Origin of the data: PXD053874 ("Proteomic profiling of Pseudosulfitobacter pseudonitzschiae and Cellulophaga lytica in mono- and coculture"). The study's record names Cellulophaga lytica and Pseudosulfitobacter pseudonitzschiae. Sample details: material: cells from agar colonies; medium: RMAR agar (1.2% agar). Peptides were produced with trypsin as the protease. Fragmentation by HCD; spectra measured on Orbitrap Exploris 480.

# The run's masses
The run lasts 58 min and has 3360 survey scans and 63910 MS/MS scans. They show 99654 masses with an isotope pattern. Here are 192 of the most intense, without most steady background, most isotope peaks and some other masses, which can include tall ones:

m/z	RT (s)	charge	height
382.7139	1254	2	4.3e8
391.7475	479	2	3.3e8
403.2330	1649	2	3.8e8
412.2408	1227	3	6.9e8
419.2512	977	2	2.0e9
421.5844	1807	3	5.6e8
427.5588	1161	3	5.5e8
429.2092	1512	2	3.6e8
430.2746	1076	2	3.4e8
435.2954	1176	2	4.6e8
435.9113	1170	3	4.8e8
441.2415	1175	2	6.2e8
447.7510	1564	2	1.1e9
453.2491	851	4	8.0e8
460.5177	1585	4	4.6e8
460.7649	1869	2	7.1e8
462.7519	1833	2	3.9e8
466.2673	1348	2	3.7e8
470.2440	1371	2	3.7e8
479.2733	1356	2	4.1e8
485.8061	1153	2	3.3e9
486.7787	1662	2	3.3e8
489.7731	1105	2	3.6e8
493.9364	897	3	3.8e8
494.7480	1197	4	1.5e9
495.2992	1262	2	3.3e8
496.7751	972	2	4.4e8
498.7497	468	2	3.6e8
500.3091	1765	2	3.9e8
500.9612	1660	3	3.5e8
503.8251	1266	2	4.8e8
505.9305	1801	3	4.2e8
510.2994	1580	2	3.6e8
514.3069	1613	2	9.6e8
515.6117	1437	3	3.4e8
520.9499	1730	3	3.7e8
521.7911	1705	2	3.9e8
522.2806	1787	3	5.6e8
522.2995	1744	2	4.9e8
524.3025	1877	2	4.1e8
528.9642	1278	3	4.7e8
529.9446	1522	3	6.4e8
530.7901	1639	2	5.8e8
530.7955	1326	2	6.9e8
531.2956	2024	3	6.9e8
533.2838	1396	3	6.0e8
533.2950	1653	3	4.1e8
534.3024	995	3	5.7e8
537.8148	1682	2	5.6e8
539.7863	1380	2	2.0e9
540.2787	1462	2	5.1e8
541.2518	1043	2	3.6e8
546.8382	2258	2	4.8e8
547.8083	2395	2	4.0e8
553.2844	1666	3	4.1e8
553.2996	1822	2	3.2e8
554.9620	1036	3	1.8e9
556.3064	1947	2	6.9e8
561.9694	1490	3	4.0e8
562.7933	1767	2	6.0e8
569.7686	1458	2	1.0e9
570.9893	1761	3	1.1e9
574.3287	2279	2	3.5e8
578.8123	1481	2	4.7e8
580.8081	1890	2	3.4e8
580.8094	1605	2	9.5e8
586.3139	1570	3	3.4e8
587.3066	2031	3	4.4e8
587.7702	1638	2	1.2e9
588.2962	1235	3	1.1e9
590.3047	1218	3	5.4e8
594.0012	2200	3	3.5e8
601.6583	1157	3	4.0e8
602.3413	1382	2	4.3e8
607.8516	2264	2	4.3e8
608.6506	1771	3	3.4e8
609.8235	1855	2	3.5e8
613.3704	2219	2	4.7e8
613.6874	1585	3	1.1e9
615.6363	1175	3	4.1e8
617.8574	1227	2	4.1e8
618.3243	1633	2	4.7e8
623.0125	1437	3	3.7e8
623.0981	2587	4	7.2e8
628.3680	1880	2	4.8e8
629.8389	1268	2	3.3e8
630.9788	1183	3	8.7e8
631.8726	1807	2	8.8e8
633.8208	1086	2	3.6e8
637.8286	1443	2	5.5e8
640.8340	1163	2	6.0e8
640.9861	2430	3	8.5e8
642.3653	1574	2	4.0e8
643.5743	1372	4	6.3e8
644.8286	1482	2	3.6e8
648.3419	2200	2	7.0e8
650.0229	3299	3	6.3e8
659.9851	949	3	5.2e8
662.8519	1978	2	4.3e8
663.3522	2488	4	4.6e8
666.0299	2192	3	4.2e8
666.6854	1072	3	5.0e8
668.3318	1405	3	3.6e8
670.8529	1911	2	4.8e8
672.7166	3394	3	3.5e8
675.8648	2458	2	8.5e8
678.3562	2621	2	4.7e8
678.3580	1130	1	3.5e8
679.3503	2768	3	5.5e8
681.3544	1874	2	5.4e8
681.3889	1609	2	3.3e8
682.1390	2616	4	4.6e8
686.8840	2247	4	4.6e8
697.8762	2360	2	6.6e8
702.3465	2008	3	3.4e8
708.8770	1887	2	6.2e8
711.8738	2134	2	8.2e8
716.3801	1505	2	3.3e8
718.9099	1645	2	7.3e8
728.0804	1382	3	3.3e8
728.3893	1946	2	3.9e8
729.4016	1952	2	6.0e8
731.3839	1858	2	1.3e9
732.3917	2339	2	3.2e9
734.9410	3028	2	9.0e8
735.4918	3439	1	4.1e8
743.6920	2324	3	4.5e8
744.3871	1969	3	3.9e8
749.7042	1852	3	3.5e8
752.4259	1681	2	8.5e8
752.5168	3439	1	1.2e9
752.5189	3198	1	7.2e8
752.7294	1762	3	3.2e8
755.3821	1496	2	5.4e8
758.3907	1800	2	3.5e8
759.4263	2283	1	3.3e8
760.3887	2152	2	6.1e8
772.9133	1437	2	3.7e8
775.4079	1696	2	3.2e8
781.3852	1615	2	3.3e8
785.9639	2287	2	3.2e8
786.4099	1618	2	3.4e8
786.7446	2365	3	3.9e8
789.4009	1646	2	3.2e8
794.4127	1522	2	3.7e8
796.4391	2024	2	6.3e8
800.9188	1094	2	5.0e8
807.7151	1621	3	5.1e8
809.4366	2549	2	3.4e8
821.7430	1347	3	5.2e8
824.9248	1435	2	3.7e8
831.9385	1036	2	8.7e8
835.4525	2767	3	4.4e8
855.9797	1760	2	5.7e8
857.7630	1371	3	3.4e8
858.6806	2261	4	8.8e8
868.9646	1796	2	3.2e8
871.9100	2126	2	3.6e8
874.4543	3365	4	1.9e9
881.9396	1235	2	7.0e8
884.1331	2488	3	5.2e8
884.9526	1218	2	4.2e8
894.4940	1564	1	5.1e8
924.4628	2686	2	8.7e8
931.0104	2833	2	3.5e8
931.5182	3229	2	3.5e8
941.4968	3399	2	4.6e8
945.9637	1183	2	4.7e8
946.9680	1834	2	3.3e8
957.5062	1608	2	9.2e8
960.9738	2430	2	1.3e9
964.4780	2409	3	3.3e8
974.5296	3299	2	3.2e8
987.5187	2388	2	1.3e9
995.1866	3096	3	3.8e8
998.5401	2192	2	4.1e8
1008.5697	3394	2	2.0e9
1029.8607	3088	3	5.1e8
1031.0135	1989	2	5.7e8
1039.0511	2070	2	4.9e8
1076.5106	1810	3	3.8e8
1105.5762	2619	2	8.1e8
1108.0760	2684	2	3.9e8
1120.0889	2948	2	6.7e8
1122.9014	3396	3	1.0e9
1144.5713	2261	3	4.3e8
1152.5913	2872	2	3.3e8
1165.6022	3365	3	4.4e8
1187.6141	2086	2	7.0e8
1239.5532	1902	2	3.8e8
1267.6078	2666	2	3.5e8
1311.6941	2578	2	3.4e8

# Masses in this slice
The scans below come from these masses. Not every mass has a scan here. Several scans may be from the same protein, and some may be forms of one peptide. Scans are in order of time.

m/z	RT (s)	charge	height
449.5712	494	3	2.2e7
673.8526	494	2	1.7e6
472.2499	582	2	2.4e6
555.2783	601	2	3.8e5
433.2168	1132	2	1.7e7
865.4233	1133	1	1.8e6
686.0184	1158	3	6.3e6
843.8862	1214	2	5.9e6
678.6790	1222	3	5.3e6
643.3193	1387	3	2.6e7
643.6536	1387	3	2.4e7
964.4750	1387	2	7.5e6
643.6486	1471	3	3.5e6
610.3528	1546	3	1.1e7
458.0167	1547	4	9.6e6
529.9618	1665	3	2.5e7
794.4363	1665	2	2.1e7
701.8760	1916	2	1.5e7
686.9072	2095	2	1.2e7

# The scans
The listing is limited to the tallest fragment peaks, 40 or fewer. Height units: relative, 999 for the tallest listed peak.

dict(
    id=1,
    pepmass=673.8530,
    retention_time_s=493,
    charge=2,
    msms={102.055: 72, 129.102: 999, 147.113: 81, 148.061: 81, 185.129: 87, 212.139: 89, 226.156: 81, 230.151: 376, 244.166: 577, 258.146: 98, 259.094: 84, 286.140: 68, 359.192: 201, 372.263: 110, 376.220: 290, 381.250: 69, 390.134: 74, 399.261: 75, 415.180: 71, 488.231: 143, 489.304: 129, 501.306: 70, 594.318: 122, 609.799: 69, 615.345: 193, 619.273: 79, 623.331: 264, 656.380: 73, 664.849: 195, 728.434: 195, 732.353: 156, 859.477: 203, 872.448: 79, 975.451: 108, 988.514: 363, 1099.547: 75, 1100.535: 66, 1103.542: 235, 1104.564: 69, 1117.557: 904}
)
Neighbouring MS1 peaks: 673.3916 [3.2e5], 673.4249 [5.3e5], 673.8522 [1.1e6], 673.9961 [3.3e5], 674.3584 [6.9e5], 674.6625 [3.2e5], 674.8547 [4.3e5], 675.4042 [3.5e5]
Top candidate: TKEEMINEKPK
Confidence: very strong, 99%
Assigned peaks: y1 +K at 147.113, y2 +P at 244.166, y3 +K at 372.263, y4 +E at 501.306, y5 +N at 615.345, y6 +I at 728.434, y7 +M at 859.477, y8 +E at 988.514, y9 +E at 1117.557, y10^2 +K at 623.331, b2 +TK at 230.151, b3 +E at 359.192, b4 +E at 488.231, b5 +M at 619.273, b6 +I at 732.353, b8 +NE at 975.451, b9 +K at 1103.542, y1-H2O at 129.102, y2-H2O at 226.156, y9-H2O at 1099.547, y9-NH3 at 1100.535, b2-H2O at 212.139, prec-H2O^2 at 664.849, int(KE) at 258.146, int(EE) at 259.094, int(EEM) at 390.134, immonium E at 102.055

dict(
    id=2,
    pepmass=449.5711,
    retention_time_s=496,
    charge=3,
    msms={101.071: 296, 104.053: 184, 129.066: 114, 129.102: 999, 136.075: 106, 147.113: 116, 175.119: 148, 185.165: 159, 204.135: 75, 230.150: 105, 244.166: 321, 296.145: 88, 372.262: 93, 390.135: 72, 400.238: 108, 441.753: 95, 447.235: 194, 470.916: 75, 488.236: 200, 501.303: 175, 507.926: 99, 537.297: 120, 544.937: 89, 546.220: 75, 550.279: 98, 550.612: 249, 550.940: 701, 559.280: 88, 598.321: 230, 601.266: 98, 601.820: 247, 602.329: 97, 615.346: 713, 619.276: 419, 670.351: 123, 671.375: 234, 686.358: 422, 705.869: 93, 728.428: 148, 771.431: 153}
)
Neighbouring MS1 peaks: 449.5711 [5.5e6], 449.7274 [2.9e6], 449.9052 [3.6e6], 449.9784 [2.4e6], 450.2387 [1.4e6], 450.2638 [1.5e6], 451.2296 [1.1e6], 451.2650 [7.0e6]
Same neutral mass as scan 1, at another charge and at about the same time. The peaks in common include scan 1's b4, b5, y1, y2, y3, y4, y5 and y6.
Top candidate: TKEEMINEKPK
Confidence: very strong, 99%
Assigned peaks: y1 +K at 147.113, y2 +P at 244.166, y3 +K at 372.262, y4 +E at 501.303, y5 +N at 615.346, y6 +I at 728.428, y9^2 +EEM at 559.280, b2 +TK at 230.150, b4 +EE at 488.236, b5 +M at 619.276, y1-H2O at 129.102, y5-NH3 at 598.321, y9-H2O^2 at 550.279, b5-H2O at 601.266, int(EEM) at 390.135, immonium M at 104.053

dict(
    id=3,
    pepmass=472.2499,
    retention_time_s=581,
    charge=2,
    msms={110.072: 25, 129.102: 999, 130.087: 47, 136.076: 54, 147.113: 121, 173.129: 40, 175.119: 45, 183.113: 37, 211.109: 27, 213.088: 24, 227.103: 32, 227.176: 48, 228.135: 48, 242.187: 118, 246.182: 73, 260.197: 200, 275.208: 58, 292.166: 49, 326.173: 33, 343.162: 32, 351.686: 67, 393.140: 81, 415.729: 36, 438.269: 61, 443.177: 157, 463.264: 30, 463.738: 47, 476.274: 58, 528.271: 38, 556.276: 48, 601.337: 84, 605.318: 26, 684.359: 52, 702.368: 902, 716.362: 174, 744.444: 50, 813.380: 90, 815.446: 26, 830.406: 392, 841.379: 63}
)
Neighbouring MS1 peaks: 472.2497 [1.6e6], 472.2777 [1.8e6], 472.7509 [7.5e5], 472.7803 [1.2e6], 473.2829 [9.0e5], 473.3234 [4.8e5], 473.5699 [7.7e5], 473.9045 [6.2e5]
Top candidate: INDYYKK
Confidence: very strong, 99%
Assigned peaks: y1 +K at 147.113, y2 +K at 275.208, y3 +Y at 438.269, y4 +Y at 601.337, y5 +D at 716.362, y6 +N at 830.406, b2 +IN at 228.135, b3 +D at 343.162, y1-H2O at 129.102, y1-NH3 at 130.087, y6-NH3 at 813.380, b2-NH3 at 211.109, prec-NH3^2 at 463.738, int(NDY) at 393.140, immonium Y at 136.076
Further peaks fit a co-eluting peptide: LKPETDLK, charge 2, m/z 472.28; its peaks: b2 at 242.187, y2 at 260.197, y4 at 476.274, y5 at 605.318, b6 at 684.359, y6 at 702.368

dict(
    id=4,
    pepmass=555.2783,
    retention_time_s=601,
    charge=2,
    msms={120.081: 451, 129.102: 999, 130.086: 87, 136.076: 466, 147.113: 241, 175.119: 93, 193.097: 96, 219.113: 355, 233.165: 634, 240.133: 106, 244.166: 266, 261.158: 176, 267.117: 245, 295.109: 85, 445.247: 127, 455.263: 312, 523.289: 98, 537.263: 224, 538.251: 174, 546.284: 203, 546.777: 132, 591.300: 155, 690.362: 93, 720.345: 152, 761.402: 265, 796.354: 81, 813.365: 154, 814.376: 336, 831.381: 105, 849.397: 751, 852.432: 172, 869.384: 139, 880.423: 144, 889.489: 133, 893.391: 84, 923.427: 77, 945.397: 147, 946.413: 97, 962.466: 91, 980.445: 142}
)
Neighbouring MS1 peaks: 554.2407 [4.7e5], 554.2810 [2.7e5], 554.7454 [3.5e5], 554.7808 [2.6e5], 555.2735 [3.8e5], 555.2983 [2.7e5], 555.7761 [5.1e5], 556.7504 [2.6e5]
Top candidate: FIEEGNTTAK
Confidence: very strong, 99%
Assigned peaks: y1 +K at 147.113, y6 at 591.300, y7 +E at 720.345, y8 +E at 849.397, y9 +I at 962.466, b2 +FI at 261.158, y1-H2O at 129.102, y1-NH3 at 130.086, y8-H2O at 831.381, b9-NH3 at 946.413, a2 at 233.165, immonium F at 120.081

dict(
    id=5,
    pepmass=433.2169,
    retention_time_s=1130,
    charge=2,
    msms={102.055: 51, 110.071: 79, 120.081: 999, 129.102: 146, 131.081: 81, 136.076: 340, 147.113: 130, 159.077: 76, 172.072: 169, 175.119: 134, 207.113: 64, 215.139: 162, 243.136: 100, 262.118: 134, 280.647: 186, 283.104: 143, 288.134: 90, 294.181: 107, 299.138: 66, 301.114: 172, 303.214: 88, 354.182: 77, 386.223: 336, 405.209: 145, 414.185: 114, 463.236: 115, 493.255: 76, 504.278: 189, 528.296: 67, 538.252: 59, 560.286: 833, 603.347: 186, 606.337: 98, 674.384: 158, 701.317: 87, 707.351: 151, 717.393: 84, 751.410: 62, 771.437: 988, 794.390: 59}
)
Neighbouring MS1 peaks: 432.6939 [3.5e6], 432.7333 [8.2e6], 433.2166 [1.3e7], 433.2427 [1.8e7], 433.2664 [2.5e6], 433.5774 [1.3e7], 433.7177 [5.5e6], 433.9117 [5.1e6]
Top candidate: ASFPGMQK
Confidence: very strong, 99%
Assigned peaks: y1 +K at 147.113, y4 +GMQ at 463.236, y5 +P at 560.286, y5^2 at 280.647, y6 +F at 707.351, y6^2 at 354.182, y7 +S at 794.390, b2 +AS at 159.077, y1-H2O at 129.102, b3-H2O at 288.134, b7-H2O at 701.317, a2 at 131.081, immonium F at 120.081
Further peaks fit a co-eluting peptide: FNVVTER, charge 2, m/z 432.73; its peaks: y1 at 175.119, b2 at 262.118, y3 at 405.209, y4 at 504.278, y5 at 603.347, y6 at 717.393

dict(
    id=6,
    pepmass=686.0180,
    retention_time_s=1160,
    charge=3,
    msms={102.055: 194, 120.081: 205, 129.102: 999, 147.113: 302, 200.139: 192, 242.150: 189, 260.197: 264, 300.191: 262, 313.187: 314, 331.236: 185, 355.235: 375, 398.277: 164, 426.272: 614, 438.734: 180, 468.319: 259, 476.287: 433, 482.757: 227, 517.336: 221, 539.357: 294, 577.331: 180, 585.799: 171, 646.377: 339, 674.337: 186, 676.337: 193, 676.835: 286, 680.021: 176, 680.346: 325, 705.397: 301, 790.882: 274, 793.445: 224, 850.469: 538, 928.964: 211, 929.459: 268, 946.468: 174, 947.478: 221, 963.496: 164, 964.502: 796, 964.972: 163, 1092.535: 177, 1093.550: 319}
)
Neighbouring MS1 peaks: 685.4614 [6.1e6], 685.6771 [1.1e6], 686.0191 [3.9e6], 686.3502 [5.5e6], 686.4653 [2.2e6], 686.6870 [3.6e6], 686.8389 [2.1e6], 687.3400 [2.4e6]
Top candidate: KAYITQNGSENGFEEKLK
Confidence: very strong, 99%
Assigned peaks: y1 +K at 147.113, y2 +L at 260.197, y4 +EK at 517.336, y5 +E at 646.377, y6 +F at 793.445, y7 +G at 850.469, y8 +N at 964.502, y8^2 at 482.757, y9 +E at 1093.550, y12^2 +NGS at 676.337, y14^2 +TQ at 790.882, y16^2 +YI at 928.964, b2 +KA at 200.139, b4 +YI at 476.287, b5 +T at 577.331, b6 +Q at 705.397, b8^2 +NG at 438.734, b9 +S at 963.496, b10 +E at 1092.535, y1-H2O at 129.102, y8-NH3 at 947.478, b9-NH3 at 946.468, prec-H2O^3 at 680.021, prec-NH3^3 at 680.346, immonium E at 102.055, immonium F at 120.081, y12^2+i at 676.835, y16^2+i at 929.459

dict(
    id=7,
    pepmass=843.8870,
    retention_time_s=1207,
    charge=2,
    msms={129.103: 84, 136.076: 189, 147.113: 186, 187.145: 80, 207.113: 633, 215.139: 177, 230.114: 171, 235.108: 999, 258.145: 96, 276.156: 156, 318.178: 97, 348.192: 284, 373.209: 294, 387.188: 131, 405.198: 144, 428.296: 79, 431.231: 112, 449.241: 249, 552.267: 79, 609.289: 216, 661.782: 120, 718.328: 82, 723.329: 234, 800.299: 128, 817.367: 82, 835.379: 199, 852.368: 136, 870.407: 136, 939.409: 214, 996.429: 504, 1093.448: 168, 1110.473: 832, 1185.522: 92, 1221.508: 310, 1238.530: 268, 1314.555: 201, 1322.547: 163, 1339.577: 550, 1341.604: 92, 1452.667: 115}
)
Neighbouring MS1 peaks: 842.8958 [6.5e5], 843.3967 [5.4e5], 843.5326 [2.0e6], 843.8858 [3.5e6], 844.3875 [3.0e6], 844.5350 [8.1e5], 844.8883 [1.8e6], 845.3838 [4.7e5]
Top candidate: AYITQNGSENGFEEK
Confidence: very strong, 99%
Assigned peaks: y1 +K at 147.113, y2 +E at 276.156, y3 +E at 405.198, y4 +F at 552.267, y5 +G at 609.289, y6 +N at 723.329, y7 +E at 852.368, y8 +S at 939.409, y9 +G at 996.429, y10 +N at 1110.473, y11 +Q at 1238.530, y12 +T at 1339.577, y13 +I at 1452.667, b2 +AY at 235.108, b3 +I at 348.192, b4 +T at 449.241, y1-H2O at 129.103, y2-H2O at 258.145, y3-H2O at 387.188, y10-NH3 at 1093.448, y11-NH3 at 1221.508, y12-NH3 at 1322.547, y12-NH3^2 at 661.782, y13-NH3^2 at 718.328, b4-H2O at 431.231, a2 at 207.113, int(IT-CO) at 187.145, int(IT) at 215.139, int(TQ) at 230.114, immonium Y at 136.076

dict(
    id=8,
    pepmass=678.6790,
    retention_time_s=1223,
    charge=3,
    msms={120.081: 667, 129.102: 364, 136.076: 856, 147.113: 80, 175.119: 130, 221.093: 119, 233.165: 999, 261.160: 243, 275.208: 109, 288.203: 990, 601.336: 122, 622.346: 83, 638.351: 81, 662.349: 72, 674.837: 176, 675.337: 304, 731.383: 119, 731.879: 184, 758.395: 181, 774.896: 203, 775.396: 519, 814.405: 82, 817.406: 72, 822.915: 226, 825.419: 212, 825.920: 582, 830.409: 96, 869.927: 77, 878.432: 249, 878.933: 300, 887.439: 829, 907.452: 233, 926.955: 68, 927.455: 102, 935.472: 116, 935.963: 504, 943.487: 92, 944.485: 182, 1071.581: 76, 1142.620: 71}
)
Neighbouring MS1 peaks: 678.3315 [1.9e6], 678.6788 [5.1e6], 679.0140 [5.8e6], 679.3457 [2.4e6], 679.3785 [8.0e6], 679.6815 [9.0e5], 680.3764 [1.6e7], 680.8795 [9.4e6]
Against scan 3, this peptide measures about 1090.53 Da heavier. Recurring here: scan 3's y1, y2, y4 and y6.
Top candidate: FIEEGNTTAKINDYYKK
Confidence: very strong, 99%
Assigned peaks: y1 +K at 147.113, y2 +K at 275.208, y4 +YY at 601.336, y6 +ND at 830.409, y7 +I at 943.487, y8 +K at 1071.581, y9 +A at 1142.620, y13^2 at 758.395, y14^2 +E at 822.915, y15^2 +E at 887.439, b2 +FI at 261.160, y1-H2O at 129.102, y14-NH3^2 at 814.405, y15-H2O^2 at 878.432, y15-NH3^2 at 878.933, a2 at 233.165, immonium F at 120.081, immonium Y at 136.076

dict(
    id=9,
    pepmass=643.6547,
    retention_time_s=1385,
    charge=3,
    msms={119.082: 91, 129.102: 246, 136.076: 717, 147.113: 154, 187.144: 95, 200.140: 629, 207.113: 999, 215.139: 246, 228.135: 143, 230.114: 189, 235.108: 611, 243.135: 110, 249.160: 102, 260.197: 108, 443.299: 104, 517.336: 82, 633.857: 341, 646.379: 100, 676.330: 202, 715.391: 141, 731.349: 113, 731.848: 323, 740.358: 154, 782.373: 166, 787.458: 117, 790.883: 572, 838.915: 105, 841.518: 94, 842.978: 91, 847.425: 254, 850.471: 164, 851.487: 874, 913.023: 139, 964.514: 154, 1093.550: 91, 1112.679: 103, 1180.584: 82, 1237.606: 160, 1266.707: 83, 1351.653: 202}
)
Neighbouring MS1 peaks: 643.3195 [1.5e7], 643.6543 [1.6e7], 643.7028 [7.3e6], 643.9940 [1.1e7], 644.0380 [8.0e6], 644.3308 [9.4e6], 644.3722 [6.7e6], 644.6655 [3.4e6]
Top candidate: AYITQNGSENGFEEKLK isolated at M+1
Confidence: very strong, 99%
Assigned peaks: y1 +K at 147.113, y2 +L at 260.197, y4 +EK at 517.336, y5 +E at 646.379, y7 +GF at 850.471, y8 +N at 964.514, y9 +E at 1093.550, y10 +S at 1180.584, y11 +G at 1237.606, y12 +N at 1351.653, y12^2 at 676.330, y13^2 +Q at 740.358, y14^2 +T at 790.883, y15^2 +I at 847.425, b2 +AY at 235.108, y1-H2O at 129.102, y13-NH3^2 at 731.848, y14-NH3^2 at 782.373, y15-NH3^2 at 838.915, a2 at 207.113, int(IT-CO) at 187.144, int(IT) at 215.139, int(TQ) at 230.114, immonium Y at 136.076

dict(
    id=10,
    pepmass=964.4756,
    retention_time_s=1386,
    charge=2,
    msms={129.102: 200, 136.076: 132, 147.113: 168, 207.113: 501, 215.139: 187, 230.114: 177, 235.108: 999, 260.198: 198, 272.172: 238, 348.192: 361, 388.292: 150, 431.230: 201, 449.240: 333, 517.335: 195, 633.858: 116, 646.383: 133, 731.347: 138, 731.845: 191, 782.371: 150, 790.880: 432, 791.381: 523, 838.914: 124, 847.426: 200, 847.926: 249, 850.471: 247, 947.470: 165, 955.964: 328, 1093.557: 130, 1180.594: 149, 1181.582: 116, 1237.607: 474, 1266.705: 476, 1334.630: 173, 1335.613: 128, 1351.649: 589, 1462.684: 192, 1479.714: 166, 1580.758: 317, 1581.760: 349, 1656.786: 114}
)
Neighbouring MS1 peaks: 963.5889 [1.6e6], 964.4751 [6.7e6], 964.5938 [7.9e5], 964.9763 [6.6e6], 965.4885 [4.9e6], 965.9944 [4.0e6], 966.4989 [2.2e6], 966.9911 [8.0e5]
Compared with scan 6, the neutral mass is about 128.10 Da lighter. The peaks in common include scan 6's y1, y2, y4, y5, y7, y9 and y14^2. Moved by the same mass: that scan's b4 to 348.192 (b3 here), b5 to 449.240 (b4 here).
Top candidate: AYITQNGSENGFEEKLK
Confidence: very strong, 99%
Assigned peaks: y1 +K at 147.113, y2 +L at 260.198, y3 +K at 388.292, y4 +E at 517.335, y5 +E at 646.383, y7 +GF at 850.471, y9 +EN at 1093.557, y10 +S at 1180.594, y11 +G at 1237.607, y12 +N at 1351.649, y13 +Q at 1479.714, y14 +T at 1580.758, y14^2 at 790.880, y15^2 +I at 847.426, b2 +AY at 235.108, b3 +I at 348.192, b4 +T at 449.240, y1-H2O at 129.102, y12-NH3 at 1334.630, y13-NH3 at 1462.684, y13-NH3^2 at 731.845, y14-NH3^2 at 782.371, y15-NH3^2 at 838.914, b4-H2O at 431.230, a2 at 207.113, prec-NH3^2 at 955.964, int(IT) at 215.139, int(TQ) at 230.114, immonium Y at 136.076, y14^2+i at 791.381, y15^2+i at 847.926, y14+i at 1581.760

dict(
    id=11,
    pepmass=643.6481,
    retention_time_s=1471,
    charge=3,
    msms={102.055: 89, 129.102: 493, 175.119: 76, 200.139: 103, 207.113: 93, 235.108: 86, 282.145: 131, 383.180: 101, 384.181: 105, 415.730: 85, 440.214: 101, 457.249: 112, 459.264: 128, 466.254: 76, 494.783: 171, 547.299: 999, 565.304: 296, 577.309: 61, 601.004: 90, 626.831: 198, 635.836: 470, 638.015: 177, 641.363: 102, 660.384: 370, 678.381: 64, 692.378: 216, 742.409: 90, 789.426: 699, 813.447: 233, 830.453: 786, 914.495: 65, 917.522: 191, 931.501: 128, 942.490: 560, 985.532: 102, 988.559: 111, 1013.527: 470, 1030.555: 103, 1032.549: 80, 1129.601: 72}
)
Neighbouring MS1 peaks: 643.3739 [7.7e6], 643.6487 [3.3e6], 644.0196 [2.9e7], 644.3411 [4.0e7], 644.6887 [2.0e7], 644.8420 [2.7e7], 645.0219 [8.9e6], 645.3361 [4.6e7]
Top candidate: unidentified

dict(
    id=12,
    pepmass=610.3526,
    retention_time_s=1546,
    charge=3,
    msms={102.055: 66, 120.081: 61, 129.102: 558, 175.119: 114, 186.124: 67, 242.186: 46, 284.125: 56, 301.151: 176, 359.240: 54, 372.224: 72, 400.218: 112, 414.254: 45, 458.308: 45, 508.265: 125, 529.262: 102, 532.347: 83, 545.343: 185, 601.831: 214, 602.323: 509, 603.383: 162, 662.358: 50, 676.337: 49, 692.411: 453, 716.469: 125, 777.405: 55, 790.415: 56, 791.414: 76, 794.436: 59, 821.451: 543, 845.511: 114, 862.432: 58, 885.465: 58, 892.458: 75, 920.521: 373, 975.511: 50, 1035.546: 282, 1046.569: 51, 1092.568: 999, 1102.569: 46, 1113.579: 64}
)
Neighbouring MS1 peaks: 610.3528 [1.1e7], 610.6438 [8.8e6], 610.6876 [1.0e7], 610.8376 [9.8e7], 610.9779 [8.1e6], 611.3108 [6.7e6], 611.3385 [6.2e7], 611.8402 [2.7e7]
Top candidate: LKNLEGETVELASLKGK
Confidence: strong, 90%
Assigned peaks: y5 at 532.347, y6 +A at 603.383, y7 +L at 716.469, y8 +E at 845.511, y15^2 at 794.436, b2 +LK at 242.186, b8 at 885.465, b10 +VE at 1113.579, y1-H2O at 129.102, y8-H2O^2 at 414.254, immonium E at 102.055
Further peaks fit a co-eluting peptide: KGDVEFSVLAR, charge 2, m/z 610.84; its peaks: y1 at 175.119, b2 at 186.124, b3 at 301.151, y3 at 359.240, b4 at 400.218, y4 at 458.308, b5 at 529.262, y5 at 545.343, y6 at 692.411, y7 at 821.451, b8 at 862.432, y8 at 920.521, b9 at 975.511, y9 at 1035.546, y10 at 1092.568

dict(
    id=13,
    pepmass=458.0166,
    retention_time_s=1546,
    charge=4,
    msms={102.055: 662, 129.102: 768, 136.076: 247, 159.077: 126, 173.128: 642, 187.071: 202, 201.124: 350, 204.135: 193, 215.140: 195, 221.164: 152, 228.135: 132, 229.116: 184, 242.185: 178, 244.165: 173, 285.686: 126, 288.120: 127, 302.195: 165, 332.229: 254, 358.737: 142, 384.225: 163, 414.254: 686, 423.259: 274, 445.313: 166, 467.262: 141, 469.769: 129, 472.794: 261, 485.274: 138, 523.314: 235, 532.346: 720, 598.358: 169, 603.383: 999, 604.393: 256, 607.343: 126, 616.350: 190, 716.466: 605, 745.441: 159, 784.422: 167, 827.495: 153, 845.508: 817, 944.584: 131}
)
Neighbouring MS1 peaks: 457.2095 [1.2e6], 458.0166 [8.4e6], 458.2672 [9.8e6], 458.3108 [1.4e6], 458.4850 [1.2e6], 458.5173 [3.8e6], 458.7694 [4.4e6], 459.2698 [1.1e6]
Same neutral mass as scan 12, at another charge and at about the same time. Shared peaks include scan 12's b2, y5, y6, y7 and y8.
Top candidate: LKNLEGETVELASLKGK
Confidence: very strong, 98%
Assigned peaks: y2 +GK at 204.135, y3 +K at 332.229, y4 +L at 445.313, y5 +S at 532.346, y6 +A at 603.383, y6^2 at 302.195, y7 +L at 716.466, y7^2 at 358.737, y8 +E at 845.508, y8^2 at 423.259, y9 +V at 944.584, y9^2 at 472.794, y10^2 +T at 523.314, y12^2 +GE at 616.350, b2 +LK at 242.185, b5 +NLE at 598.358, b7 +GE at 784.422, y1-H2O at 129.102, y8-H2O at 827.495, y8-H2O^2 at 414.254, y12-H2O^2 at 607.343, int(AS) at 159.077, int(TV-CO) at 173.128, int(EG) at 187.071, int(TV) at 201.124, int(NL) at 228.135, int(VE) at 229.116, int(GET) at 288.120, int(KNLE) at 485.274, immonium E at 102.055

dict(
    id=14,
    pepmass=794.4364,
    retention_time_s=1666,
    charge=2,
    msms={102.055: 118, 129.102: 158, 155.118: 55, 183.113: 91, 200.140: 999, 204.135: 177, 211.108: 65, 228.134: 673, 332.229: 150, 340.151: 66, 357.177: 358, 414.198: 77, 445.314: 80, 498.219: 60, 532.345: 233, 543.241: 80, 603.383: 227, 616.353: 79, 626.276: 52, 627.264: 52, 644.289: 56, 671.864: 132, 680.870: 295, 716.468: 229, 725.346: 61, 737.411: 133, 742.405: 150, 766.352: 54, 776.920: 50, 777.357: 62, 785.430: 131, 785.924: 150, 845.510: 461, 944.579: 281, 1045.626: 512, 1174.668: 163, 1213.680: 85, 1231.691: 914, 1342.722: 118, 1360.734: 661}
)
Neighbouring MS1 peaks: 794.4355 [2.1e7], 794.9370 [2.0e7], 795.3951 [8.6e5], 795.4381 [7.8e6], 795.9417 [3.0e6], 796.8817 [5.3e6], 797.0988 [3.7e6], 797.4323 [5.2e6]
Compared with scan 12, the neutral mass is about 241.18 Da lighter. Shared peaks include scan 12's y5, y6, y7 and y8. Moved by the same mass: that scan's b8 to 644.289 (b6 here).
Top candidate: NLEGETVELASLKGK
Confidence: very strong, 99%
Assigned peaks: y2 +GK at 204.135, y3 +K at 332.229, y4 +L at 445.314, y5 +S at 532.345, y6 +A at 603.383, y7 +L at 716.468, y8 +E at 845.510, y9 +V at 944.579, y10 +T at 1045.626, y11 +E at 1174.668, y12 +G at 1231.691, y12^2 at 616.353, y13 +E at 1360.734, y13^2 at 680.870, y14^2 +L at 737.411, b2 +NL at 228.134, b3 +E at 357.177, b4 +G at 414.198, b5 +E at 543.241, b6 +T at 644.289, y1-H2O at 129.102, y12-H2O at 1213.680, y13-H2O at 1342.722, y13-H2O^2 at 671.864, b2-NH3 at 211.108, b3-NH3 at 340.151, b6-H2O at 626.276, b6-NH3 at 627.264, b7-H2O at 725.346, a2 at 200.140, prec-H2O^2 at 785.430, prec-NH3^2 at 785.924, immonium E at 102.055

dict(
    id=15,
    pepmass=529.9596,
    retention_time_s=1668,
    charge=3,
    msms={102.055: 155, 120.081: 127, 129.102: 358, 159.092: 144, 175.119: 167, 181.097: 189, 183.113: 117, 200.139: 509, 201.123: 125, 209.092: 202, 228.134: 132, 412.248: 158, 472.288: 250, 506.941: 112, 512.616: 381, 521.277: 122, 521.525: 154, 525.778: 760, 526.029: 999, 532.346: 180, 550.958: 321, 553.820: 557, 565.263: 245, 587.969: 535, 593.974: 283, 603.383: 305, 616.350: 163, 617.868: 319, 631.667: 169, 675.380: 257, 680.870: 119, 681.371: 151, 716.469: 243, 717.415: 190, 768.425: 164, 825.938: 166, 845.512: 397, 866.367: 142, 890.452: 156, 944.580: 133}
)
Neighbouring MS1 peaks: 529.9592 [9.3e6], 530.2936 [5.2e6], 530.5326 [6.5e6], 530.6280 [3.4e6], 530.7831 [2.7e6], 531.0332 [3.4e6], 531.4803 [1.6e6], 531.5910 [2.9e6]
The same neutral mass as scan 14, at another charge and at about the same time. The peaks in common include scan 14's b2, y5, y6, y7, y8, y9, y12^2 and y13^2.
Top candidate: NLEGETVELASLKGK
Confidence: very strong, 99%
Assigned peaks: y5 at 532.346, y6 +A at 603.383, y7 +L at 716.469, y8 +E at 845.512, y9 +V at 944.580, y12^2 +GET at 616.350, y13^2 +E at 680.870, b2 +NL at 228.134, y1-H2O at 129.102, a2 at 200.139, immonium E at 102.055, y13^2+i at 681.371

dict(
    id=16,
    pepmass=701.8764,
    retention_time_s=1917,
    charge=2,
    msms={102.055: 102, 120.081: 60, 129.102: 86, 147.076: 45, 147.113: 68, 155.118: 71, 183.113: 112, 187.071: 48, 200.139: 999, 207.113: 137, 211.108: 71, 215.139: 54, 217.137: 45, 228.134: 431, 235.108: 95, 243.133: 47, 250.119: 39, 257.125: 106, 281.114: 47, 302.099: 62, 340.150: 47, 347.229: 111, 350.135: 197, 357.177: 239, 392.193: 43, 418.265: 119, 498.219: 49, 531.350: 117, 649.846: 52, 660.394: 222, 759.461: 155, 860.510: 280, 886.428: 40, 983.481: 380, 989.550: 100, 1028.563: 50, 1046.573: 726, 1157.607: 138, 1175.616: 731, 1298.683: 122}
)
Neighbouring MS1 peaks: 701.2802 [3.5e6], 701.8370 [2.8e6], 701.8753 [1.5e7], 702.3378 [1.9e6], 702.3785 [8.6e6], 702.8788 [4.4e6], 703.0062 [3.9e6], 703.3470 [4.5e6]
Relative to scan 15, this peptide measures about 185.12 Da lighter. The peaks in common include scan 15's b2. Moved by the same mass: that scan's y5 to 347.229 (y3 here), y6 to 418.265 (y4 here), y7 to 531.350 (y5 here), y8 to 660.394 (y6 here), y9 to 759.461 (y7 here).
Top candidate: NLEGETVELASLK
Confidence: very strong, 99%
Assigned peaks: y1 +K at 147.113, y3 +SL at 347.229, y4 +A at 418.265, y5 +L at 531.350, y6 +E at 660.394, y7 +V at 759.461, y8 +T at 860.510, y9 +E at 989.550, y10 +G at 1046.573, y11 +E at 1175.616, b2 +NL at 228.134, b3 +E at 357.177, y1-H2O at 129.102, y10-H2O at 1028.563, y11-H2O at 1157.607, b2-NH3 at 211.108, b3-NH3 at 340.150, a2 at 200.139, int(EG) at 187.071, int(LE-CO) at 215.139, int(LE) at 243.133, immonium E at 102.055

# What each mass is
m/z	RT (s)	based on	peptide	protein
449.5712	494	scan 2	TKEEMINEKPK	Redoxin domain protein (F0RG96)
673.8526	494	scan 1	TKEEMINEKPK	Redoxin domain protein (F0RG96)
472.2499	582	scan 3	INDYYKK	Redoxin domain protein (F0RG96)
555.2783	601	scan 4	FIEEGNTTAK	Redoxin domain protein (F0RG96)
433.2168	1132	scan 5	ASFPGMQK	Redoxin domain protein (F0RG96)
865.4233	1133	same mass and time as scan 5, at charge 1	ASFPGMQK	Redoxin domain protein (F0RG96)
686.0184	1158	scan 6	KAYITQNGSENGFEEKLK	Redoxin domain protein (F0RG96)
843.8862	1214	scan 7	AYITQNGSENGFEEK	Redoxin domain protein (F0RG96)
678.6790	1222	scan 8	FIEEGNTTAKINDYYKK	Redoxin domain protein (F0RG96)
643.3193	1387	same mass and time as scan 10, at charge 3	AYITQNGSENGFEEKLK	Redoxin domain protein (F0RG96)
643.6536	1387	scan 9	AYITQNGSENGFEEKLK isolated at M+1	Redoxin domain protein (F0RG96)
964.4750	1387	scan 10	AYITQNGSENGFEEKLK	Redoxin domain protein (F0RG96)
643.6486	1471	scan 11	unassigned	-
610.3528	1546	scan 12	LKNLEGETVELASLKGK	Redoxin domain protein (F0RG96)
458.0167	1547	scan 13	LKNLEGETVELASLKGK	Redoxin domain protein (F0RG96)
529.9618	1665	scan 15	NLEGETVELASLKGK	Redoxin domain protein (F0RG96)
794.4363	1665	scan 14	NLEGETVELASLKGK	Redoxin domain protein (F0RG96)
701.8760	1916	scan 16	NLEGETVELASLK	Redoxin domain protein (F0RG96)
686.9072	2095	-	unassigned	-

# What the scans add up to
- Scans 1, 2, 3, 4, 5, 6, 7, 8, 9, 10, 12, 13, 14, 15 and 16: 11 peptides of Redoxin domain protein (Celly_2267, F0RG96). These scans cover residues 431-464, 478-488, 492-508 and 524-531 of its 638 residues.